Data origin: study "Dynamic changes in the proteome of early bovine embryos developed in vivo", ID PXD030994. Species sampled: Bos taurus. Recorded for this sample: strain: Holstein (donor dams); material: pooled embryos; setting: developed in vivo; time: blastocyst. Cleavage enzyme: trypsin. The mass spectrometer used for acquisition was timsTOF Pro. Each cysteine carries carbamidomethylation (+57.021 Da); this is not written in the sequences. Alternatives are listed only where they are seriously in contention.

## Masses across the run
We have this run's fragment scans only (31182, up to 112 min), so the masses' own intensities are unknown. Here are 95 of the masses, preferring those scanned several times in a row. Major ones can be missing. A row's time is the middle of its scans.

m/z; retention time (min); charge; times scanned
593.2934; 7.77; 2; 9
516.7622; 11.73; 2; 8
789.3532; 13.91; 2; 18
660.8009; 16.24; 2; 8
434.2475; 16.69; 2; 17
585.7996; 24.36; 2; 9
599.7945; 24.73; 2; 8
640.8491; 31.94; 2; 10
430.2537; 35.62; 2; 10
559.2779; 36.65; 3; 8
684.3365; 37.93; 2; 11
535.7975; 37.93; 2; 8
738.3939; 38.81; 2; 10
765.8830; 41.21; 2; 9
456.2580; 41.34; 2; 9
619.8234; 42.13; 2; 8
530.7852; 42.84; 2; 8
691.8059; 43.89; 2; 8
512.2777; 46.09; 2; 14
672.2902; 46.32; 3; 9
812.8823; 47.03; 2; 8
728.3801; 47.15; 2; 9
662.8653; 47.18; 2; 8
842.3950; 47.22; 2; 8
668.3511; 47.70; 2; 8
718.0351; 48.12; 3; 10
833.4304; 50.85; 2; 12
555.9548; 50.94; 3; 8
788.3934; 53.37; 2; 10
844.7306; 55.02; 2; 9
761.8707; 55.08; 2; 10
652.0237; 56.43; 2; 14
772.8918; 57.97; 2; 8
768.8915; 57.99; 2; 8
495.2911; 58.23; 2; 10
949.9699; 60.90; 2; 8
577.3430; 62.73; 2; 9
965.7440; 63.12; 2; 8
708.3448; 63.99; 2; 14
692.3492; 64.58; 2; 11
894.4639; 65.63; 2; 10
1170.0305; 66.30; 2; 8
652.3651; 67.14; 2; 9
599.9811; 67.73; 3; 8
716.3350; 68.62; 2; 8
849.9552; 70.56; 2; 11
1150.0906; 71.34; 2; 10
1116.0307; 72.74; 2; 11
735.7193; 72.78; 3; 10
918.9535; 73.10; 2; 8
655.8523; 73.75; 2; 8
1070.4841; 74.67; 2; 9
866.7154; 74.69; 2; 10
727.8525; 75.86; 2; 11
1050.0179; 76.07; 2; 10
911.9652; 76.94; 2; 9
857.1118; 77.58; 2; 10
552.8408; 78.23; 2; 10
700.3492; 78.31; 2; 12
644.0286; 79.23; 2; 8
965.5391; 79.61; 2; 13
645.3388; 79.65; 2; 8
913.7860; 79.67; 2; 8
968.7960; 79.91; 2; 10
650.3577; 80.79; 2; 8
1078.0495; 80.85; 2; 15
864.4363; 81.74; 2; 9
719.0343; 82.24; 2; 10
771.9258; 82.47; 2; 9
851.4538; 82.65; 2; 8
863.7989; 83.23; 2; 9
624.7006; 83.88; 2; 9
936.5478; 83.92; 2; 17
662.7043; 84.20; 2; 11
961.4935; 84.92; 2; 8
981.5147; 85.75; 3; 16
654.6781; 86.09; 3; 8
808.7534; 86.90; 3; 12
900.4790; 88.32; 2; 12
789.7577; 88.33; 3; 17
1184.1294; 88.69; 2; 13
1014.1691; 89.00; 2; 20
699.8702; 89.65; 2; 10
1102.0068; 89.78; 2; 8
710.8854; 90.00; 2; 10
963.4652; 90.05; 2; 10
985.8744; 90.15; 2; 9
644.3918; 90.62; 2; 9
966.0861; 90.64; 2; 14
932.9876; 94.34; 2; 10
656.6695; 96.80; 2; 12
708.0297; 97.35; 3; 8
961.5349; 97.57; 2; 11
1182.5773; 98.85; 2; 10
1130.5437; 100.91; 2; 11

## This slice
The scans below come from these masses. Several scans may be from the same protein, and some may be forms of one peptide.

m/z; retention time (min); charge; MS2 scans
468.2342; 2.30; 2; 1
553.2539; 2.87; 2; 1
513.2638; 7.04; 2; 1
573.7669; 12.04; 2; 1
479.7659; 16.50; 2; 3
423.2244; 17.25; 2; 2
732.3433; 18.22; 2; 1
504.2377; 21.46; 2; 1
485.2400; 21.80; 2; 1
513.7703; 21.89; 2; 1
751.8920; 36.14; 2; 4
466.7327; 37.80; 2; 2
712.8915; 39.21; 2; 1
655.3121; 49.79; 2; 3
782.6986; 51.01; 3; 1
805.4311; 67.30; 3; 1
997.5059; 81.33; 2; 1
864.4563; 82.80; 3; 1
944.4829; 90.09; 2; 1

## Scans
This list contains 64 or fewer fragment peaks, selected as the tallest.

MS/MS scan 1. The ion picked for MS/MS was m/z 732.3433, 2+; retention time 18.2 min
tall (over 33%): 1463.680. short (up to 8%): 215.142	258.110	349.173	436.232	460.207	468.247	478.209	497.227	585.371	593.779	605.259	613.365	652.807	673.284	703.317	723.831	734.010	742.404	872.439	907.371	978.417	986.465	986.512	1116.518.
Explained peaks: {"y3 +SDK": 349.173, "y4 +E": 478.209, "b5": 613.365, "b6 +E": 742.404, "b7++ +E": 436.232, "b8 +D": 986.465, "y4-H2O": 460.207, "a5": 585.371, "precursor-NH3++": 723.831, "precursor": 1463.680}
Call: RELTLEEDESDK
Est. probability: 0.90
Protein: NLR family pyrin domain containing 8 (NLRP8, E1BL33)

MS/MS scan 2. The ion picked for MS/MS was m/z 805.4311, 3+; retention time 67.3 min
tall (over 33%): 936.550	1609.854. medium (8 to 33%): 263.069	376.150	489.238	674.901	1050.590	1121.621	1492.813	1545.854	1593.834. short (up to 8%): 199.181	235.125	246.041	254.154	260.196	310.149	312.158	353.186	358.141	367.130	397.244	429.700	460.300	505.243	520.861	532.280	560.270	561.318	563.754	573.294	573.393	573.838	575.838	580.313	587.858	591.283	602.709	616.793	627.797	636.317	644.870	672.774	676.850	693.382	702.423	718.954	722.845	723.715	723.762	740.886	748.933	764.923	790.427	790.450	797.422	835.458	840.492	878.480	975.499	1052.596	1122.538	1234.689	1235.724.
Explained peaks: nothing assigned
Call: none found

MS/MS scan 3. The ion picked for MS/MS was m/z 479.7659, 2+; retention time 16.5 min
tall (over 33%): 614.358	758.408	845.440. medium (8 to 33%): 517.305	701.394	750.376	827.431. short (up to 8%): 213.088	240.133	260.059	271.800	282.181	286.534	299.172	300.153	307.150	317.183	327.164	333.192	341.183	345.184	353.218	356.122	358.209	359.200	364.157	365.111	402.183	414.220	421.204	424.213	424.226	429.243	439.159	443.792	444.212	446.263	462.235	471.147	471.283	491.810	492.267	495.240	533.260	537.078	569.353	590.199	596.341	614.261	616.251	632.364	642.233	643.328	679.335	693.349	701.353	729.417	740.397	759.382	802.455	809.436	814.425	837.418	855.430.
Explained peaks: {"y3 +ASR": 333.192, "y4 +L": 446.263, "y5 +A": 517.305, "y6 +P": 614.358, "y7 +S": 701.394, "y8 +G": 758.408, "y9 +S": 845.440, "y4-NH3": 429.243, "y6-H2O": 596.341, "y6-NH3++": 299.172, "y8-H2O": 740.397, "y9-H2O": 827.431, "y9-H2O++": 414.220, "b3-H2O": 240.133, "b4-H2O": 327.164, "b5-H2O": 424.213, "int(PAL)": 282.181, "int(PALA)": 353.218}
Call: LSGSPALASR
Est. probability: 0.99
Protein: NLR family pyrin domain containing 8 (NLRP8, E1BL33)

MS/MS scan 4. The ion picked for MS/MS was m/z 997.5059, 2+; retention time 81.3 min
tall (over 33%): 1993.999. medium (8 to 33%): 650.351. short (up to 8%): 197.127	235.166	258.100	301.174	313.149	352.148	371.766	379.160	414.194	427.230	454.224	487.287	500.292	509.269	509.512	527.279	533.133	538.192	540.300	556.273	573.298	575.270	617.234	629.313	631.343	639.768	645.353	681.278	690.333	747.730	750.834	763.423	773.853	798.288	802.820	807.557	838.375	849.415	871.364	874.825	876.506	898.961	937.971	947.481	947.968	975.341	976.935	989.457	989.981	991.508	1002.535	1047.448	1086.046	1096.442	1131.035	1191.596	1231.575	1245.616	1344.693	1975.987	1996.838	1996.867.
Explained peaks: {"y5": 487.287, "y6 +Y": 650.351, "y7 +L": 763.423, "y8 +L": 876.506, "y11 +EDA": 1191.596, "b4": 414.194, "b5 +L": 527.279, "b9": 1047.448, "b11 +AL": 1231.575, "b12 +L": 1344.693, "y17-H2O++": 937.971, "b5-H2O": 509.269, "precursor": 1993.999}
Call: TPQSLFEEDALLYGPVSK
Est. probability: 0.90
Protein: Mitochondrial genome maintenance exonuclease 1 (MGME1, Q1LZC4)

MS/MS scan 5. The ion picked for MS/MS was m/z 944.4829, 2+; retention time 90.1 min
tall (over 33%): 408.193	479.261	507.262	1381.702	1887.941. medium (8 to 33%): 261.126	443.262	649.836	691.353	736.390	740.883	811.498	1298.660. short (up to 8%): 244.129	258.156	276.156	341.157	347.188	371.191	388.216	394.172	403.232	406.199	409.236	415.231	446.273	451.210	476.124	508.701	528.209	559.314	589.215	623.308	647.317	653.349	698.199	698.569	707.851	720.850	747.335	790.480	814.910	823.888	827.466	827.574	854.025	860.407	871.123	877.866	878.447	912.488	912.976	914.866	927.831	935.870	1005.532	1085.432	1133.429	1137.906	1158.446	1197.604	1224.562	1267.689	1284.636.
Explained peaks: {"y2 +EK": 276.156, "y5 +SLM[+15.9949]": 623.308, "y6 +L": 736.390, "y10": 1197.604, "y11 +S": 1284.636, "y12 +P": 1381.702, "y13++ +V": 740.883, "b2 +M[+15.9949]I": 261.126, "b3 +F": 408.193, "b4 +V": 507.262, "b6 +PS": 691.353, "b4-CH4SO": 443.262, "b8-CH4SO": 827.466, "precursor": 1887.941, "int(VPSS)": 371.191}
Call: M[+15.9949]IFVPSSLNFLSLM[+15.9949]EK
Est. probability: 0.99
Protein: Estradiol 17-beta-dehydrogenase 11 (HSD17B11, Q2KIS5)

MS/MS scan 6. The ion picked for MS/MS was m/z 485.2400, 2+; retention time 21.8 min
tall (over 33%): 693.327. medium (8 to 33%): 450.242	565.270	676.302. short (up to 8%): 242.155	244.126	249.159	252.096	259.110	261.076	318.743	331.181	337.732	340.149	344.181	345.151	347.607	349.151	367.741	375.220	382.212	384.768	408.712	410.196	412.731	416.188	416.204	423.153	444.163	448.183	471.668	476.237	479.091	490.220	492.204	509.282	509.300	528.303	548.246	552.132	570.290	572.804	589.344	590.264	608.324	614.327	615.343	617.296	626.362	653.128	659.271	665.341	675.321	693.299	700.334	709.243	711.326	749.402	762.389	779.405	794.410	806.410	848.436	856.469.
Explained peaks: {"y3 +FQR": 450.242, "y4 +D": 565.270, "y5 +Q": 693.327, "y6 +I": 806.410, "y4-NH3": 548.246, "y5-H2O": 675.321, "y5-NH3": 676.302, "a2": 249.159, "precursor-H2O++": 476.237}
Call: YIQDFQR
Est. probability: 0.85
Protein: Nucleolar transcription factor 1 (UBTF, F1MCZ7)

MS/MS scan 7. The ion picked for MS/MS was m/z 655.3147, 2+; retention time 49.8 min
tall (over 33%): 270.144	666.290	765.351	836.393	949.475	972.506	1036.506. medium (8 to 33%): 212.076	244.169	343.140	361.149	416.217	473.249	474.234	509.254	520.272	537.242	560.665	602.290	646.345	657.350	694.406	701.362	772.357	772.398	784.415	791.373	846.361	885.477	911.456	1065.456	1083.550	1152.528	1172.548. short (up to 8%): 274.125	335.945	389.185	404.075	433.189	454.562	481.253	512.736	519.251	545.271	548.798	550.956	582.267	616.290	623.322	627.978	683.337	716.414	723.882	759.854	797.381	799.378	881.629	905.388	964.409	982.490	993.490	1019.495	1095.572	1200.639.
Explained peaks: {"y4": 537.242, "y5 +E": 666.290, "y6 +V": 765.351, "y7 +A": 836.393, "y8 +L": 949.475, "y9 +S": 1036.506, "b2 +LC": 274.125, "b3 +S": 361.149, "b4 +L": 474.234, "b5 +A": 545.271, "y4-CH4SO": 473.249, "y5-CH4SO": 602.290, "y7-CH4SO": 772.398, "y8-CH4SO": 885.477, "y9-CH4SO": 972.506, "y9-NH3": 1019.495, "b3-H2O": 343.140}
Call: LCSLAVEGM[+15.9949]WK
Est. probability: 0.99
Protein: NLR family pyrin domain containing 8 (NLRP8, E1BL33)

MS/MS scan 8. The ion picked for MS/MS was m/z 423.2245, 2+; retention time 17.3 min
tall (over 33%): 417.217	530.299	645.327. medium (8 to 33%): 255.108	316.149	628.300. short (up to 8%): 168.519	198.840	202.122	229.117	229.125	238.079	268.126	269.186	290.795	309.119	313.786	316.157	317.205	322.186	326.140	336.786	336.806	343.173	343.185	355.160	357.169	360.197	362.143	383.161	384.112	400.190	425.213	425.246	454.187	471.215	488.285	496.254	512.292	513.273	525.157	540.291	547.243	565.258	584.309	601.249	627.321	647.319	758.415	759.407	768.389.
Explained peaks: {"y3 +ANR": 360.197, "y4 +G": 417.217, "y5 +L": 530.299, "y6 +D": 645.327, "y7 +L": 758.415, "b3 +SLD": 316.149, "y3-NH3": 343.173, "y4-NH3": 400.190, "y5-NH3": 513.273, "y6-H2O": 627.321, "y6-NH3": 628.300, "int(LD)": 229.117}
Call: SLDLGANR
Est. probability: 0.99
Protein: NLR family pyrin domain containing 8 (NLRP8, E1BL33)

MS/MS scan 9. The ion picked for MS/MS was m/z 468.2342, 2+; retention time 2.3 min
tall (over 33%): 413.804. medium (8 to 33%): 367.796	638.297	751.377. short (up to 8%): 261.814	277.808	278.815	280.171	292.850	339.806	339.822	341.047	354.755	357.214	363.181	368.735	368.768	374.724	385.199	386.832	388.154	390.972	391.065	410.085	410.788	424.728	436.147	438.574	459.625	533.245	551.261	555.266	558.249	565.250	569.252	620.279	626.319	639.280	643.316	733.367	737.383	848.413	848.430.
Explained peaks: {"y3 +SEK": 363.181, "y5 +ST": 551.261, "y6 +S": 638.297, "y7 +I": 751.377, "y8 +P": 848.430, "y8++": 424.728, "b4": 385.199, "y5-H2O": 533.245, "y6-H2O": 620.279, "y7-H2O": 733.367, "b6-H2O": 555.266}
Call: SPISSTSEK
Est. probability: 0.99
Protein: Nucleoplasmin-2 (NPM2, D2DSG3)

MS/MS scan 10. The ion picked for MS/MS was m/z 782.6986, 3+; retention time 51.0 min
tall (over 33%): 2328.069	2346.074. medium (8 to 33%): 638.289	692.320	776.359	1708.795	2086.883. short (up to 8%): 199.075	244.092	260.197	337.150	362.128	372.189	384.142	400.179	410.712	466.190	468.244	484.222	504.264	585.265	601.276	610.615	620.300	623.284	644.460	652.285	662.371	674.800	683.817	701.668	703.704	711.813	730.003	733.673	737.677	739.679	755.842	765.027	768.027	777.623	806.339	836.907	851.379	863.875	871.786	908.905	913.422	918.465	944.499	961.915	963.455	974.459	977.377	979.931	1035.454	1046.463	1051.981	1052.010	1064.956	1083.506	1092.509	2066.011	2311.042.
Explained peaks: {"y2 +IK": 260.197, "y4 +DE": 504.264, "y9": 1083.506, "y11++ +YH": 692.320, "y14 +PID": 1708.795, "y18++": 1052.010, "y18+++": 701.668, "y19+++ +N": 739.679, "b2 +EN": 244.092, "b4 +GV": 400.179, "b6 +TH": 638.289, "b9 +PID": 963.455, "b18": 2086.883, "y11-NH3++": 683.817, "b11-H2O++": 623.284, "b15-NH3++": 863.875, "b18-NH3++": 1035.454, "a4": 372.189, "precursor": 2346.074}
Call: ENGVTHPIDYHTTDYVDEIK
Est. probability: 0.90
Protein: Synaptic vesicle membrane protein VAT-1 homolog (VAT1, F1MUP9)

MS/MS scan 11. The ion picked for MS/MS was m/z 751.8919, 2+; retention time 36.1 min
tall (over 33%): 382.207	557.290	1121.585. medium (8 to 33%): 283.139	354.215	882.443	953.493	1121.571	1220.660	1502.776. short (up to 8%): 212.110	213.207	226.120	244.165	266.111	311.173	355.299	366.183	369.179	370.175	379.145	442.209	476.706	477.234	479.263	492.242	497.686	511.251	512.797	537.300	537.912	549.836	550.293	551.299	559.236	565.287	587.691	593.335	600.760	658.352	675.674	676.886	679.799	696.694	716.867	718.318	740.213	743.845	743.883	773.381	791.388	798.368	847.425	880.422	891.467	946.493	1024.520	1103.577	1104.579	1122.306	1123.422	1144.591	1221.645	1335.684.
Explained peaks: {"y2 +PK": 244.165, "y5 +PES": 557.290, "y8 +EPV": 882.443, "y9 +A": 953.493, "y10 +A": 1024.520, "y11 +P": 1121.585, "y12 +V": 1220.660, "b3 +APN": 283.139, "b4 +V": 382.207, "b5 +P": 479.263, "b6 +A": 550.293, "b9 +AEP": 847.425, "b10 +V": 946.493, "y11-H2O": 1103.577, "y11-NH3": 1104.579, "b3-NH3": 266.111, "a4": 354.215, "precursor": 1502.776}
Call: APNVPAAEPVPESPK
Est. probability: 0.99
Protein: Adenylate kinase 2, mitochondrial (AK2, P08166)

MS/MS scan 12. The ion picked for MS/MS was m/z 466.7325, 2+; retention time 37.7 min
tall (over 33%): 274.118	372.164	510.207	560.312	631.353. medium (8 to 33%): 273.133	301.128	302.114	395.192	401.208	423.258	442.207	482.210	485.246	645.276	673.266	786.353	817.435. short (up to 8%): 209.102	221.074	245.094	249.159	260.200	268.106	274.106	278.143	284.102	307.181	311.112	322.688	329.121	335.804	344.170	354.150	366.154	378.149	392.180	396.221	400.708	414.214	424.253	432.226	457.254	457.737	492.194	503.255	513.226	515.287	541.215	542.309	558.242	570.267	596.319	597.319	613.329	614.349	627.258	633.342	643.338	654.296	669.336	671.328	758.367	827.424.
Explained peaks: {"y2 +LK": 260.200, "y3 +Y": 423.258, "y4 +H": 560.312, "y5 +A": 631.353, "y6 +W": 817.435, "b2 +DW": 302.114, "b4 +AH": 510.207, "b5 +Y": 673.266, "b6 +L": 786.353, "y4-H2O": 542.309, "y6-NH3++": 400.708, "b2-H2O": 284.102, "b4-H2O": 492.194, "a2": 274.118, "a4": 482.210, "a5": 645.276, "precursor-H2O++": 457.737, "int(AH)": 209.102, "int(HY-CO)": 273.133, "int(HY)": 301.128, "int(AHY)": 372.164, "int(HYL)": 414.214, "int(AHYL)": 485.246, "int(WAHY)": 558.242}
Call: DWAHYLK
Est. probability: 0.99
Protein: KRT18 protein (KRT18, A6H7D3)

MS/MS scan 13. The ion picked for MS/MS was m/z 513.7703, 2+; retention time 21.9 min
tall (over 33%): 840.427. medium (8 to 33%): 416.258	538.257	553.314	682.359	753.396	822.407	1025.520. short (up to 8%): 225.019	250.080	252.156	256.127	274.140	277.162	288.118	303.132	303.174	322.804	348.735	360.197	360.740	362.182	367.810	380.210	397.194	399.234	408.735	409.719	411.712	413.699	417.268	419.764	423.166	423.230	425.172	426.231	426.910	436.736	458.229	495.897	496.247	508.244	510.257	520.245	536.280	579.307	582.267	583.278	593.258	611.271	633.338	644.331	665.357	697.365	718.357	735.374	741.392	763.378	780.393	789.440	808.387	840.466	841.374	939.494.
Explained peaks: {"y2 +QR": 303.174, "y3 +L": 416.258, "y4 +H": 553.314, "y4++": 277.162, "y5 +E": 682.359, "y6 +A": 753.396, "y7 +S": 840.427, "y8 +V": 939.494, "b3 +SVS": 274.140, "b6 +AEH": 611.271, "y3-NH3": 399.234, "y7-H2O": 822.407, "y7-H2O++": 411.712, "b3-H2O": 256.127, "b6-H2O": 593.258, "a6": 583.278, "int(SAE)": 288.118, "int(SAEH)": 425.172, "int(EHLQ)": 508.244}
Call: SVSAEHLQR
Est. probability: 0.99
Protein: NLR family pyrin domain containing 8 (NLRP8, E1BL33)

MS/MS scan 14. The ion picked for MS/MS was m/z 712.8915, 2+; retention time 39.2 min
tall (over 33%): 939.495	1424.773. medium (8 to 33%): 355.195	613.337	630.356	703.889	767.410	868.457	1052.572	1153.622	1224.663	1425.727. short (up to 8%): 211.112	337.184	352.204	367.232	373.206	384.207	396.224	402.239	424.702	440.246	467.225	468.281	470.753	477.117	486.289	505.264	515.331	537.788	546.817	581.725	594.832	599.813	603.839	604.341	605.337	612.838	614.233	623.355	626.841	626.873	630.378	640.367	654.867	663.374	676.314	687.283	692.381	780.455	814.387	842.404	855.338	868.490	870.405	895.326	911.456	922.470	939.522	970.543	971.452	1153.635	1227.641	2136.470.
Explained peaks: {"y4": 402.239, "y5 +L": 515.331, "y6 +D": 630.356, "y7 +H": 767.410, "y7++": 384.207, "y8 +T": 868.457, "y9 +A": 939.495, "y10 +I": 1052.572, "y11 +T": 1153.635, "y12 +A": 1224.663, "y12++": 612.838, "b4": 373.206, "b5 +I": 486.289, "y6-NH3": 613.337, "y9-NH3": 922.470, "y12-H2O++": 603.839, "b4-H2O": 355.195, "b5-H2O": 468.281, "b7-H2O": 640.367, "precursor-H2O++": 703.889, "precursor": 1424.773, "int(THDL)": 467.225, "y12-H2O++ isotope": 604.341}
Call: TVATIATHDLGAVR
Est. probability: 0.99
Protein: Leucine rich repeat containing 47 (LRRC47, A0AAA9TA93)

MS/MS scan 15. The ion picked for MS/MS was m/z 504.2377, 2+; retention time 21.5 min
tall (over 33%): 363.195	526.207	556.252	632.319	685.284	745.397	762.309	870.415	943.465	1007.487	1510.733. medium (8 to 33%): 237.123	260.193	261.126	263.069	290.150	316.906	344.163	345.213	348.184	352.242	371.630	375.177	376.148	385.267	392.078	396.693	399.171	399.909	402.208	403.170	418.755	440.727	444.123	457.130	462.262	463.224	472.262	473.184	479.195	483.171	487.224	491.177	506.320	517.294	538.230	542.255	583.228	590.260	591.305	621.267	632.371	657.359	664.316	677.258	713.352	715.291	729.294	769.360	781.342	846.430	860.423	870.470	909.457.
Explained peaks: {"y2 +LK": 260.193, "y4 +EQ": 517.294, "y5 +D": 632.319, "y6 +L": 745.397, "y7 +D": 860.423, "b2 +M[+15.9949]D": 263.069, "b3 +L": 376.148, "b4 +D": 491.177, "int(DLDE)": 473.184}
Call: M[+15.9949]DLDEQLK
Est. probability: 0.99
Protein: Transcription elongation factor SPT5 (SUPT5H, A0A3Q1MQ76)

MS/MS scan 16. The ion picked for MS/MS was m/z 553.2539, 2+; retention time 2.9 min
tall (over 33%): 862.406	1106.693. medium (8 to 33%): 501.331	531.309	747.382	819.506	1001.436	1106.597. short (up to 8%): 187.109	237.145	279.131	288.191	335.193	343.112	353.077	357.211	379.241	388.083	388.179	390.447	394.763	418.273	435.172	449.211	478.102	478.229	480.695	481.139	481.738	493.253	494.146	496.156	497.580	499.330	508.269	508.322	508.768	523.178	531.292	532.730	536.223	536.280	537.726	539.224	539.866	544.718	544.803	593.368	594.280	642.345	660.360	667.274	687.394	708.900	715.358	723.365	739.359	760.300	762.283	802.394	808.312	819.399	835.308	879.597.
Explained peaks: {"y3 +TSK": 335.193, "y5 +PV": 531.309, "y7 +SE": 747.382, "y8 +D": 862.406, "y6-H2O": 642.345}
Call: NEDSEPVTSK
Est. probability: 0.99
Protein: Protein enabled homolog (ENAH, F1N214)

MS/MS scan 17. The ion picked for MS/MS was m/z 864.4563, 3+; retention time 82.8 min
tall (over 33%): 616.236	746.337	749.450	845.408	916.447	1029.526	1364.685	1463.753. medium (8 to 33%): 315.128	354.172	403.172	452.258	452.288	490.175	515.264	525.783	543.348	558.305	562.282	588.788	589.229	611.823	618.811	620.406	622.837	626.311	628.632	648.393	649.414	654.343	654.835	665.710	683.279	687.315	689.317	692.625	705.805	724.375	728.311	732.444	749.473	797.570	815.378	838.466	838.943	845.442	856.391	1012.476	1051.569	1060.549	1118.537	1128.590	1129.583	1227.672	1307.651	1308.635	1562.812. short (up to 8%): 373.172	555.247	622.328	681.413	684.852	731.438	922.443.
Explained peaks: {"y6": 689.317, "y7 +G": 746.337, "y8 +V": 845.408, "y9 +A": 916.447, "y10 +I": 1029.526, "y10++": 515.264, "y11 +V": 1128.590, "y12 +V": 1227.672, "b4": 452.288, "b6 +PV": 648.393, "b7 +T": 749.450, "b13": 1307.651, "b14 +G": 1364.685, "b15 +V": 1463.753, "b16 +V": 1562.812, "b7-H2O": 731.438, "a6": 620.406, "int(EGAG)": 315.128}
Call: LPQLPVTPGM[+15.9949]EGAGVVIAVGEGVNDR
Est. probability: 0.90
Protein: Synaptic vesicle membrane protein VAT-1 homolog (VAT1, F1MUP9)

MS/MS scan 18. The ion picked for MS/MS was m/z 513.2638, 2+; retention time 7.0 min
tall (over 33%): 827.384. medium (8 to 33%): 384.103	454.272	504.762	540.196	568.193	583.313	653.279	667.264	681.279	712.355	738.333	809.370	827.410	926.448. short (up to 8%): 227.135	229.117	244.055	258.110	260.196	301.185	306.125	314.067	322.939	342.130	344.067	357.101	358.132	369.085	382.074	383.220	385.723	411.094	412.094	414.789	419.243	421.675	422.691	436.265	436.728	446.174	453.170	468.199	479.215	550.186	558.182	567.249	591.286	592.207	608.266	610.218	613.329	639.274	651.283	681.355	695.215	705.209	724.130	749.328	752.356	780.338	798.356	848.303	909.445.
Explained peaks: {"y2 +LK": 260.196, "y4 +GH": 454.272, "y5 +E": 583.313, "y6 +E": 712.355, "y7 +D": 827.384, "y8 +V": 926.448, "y4-H2O": 436.265, "y7-H2O": 809.370, "int(EEGH)": 453.170}
Call: VVDEEGHLK
Est. probability: 0.99
Protein: Leucine rich repeat containing 47 (LRRC47, A0AAA9TA93)

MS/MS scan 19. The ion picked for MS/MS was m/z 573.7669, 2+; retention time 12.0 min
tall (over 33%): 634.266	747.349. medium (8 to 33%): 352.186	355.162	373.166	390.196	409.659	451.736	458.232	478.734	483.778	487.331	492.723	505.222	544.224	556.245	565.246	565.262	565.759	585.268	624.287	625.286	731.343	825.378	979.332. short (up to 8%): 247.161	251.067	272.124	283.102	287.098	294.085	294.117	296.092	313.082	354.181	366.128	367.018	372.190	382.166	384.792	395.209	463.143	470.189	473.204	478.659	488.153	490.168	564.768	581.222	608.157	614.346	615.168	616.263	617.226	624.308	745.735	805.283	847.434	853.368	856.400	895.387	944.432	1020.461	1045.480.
Explained peaks: {"y3 +NEK": 390.196, "y4 +D": 505.222, "y5 +E": 634.266, "y6 +L": 747.349, "y3-H2O": 372.190, "y3-NH3": 373.166, "y5-H2O": 616.263, "y8-NH3": 944.432, "b3-H2O": 283.102, "b4-H2O": 382.166, "b6-H2O": 624.308, "b6-NH3": 625.286, "b8-H2O": 853.368, "precursor-H2O++": 564.768, "precursor-NH3++": 565.246, "int(GDV)": 272.124}
Call: QGDVLEDNEK
Est. probability: 0.90
Protein: AP-3 complex subunit beta-1 (AP3B1, Q32PG1)

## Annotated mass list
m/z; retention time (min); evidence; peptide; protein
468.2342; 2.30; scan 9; SPISSTSEK; NPM2
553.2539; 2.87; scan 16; NEDSEPVTSK; ENAH
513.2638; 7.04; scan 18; VVDEEGHLK; LRRC47
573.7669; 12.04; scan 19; QGDVLEDNEK; AP3B1
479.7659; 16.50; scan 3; LSGSPALASR; NLRP8
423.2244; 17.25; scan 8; SLDLGANR; NLRP8
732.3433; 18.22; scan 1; RELTLEEDESDK; NLRP8
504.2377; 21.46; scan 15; M[+15.9949]DLDEQLK; SUPT5H
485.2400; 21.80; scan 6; YIQDFQR; UBTF
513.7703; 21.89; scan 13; SVSAEHLQR; NLRP8
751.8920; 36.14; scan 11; APNVPAAEPVPESPK; AK2
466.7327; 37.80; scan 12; DWAHYLK; KRT18
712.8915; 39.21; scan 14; TVATIATHDLGAVR; LRRC47
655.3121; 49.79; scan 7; LCSLAVEGM[+15.9949]WK; NLRP8
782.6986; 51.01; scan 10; ENGVTHPIDYHTTDYVDEIK; VAT1
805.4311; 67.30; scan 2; unknown; -
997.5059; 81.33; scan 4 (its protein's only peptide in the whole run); TPQSLFEEDALLYGPVSK; MGME1 (rests on one peptide)
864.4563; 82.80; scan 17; LPQLPVTPGM[+15.9949]EGAGVVIAVGEGVNDR; VAT1
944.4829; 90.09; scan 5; M[+15.9949]IFVPSSLNFLSLM[+15.9949]EK; HSD17B11

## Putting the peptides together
- Scans 1, 3, 7, 8 and 13: 5 peptides of NLR family pyrin domain containing 8 (NLRP8, E1BL33). These scans cover residues 48-56, 140-151, 266-275, 456-466 and 931-938 of its 1061 residues.
- Scans 10 and 17: 2 peptides of Synaptic vesicle membrane protein VAT-1 homolog (VAT1, F1MUP9). These scans cover residues 112-137 and 240-259 of its 402 residues.
- Scans 14 and 18: 2 peptides of Leucine rich repeat containing 47 (LRRC47, A0AAA9TA93). These scans cover residues 441-454 and 625-633 of its 653 residues.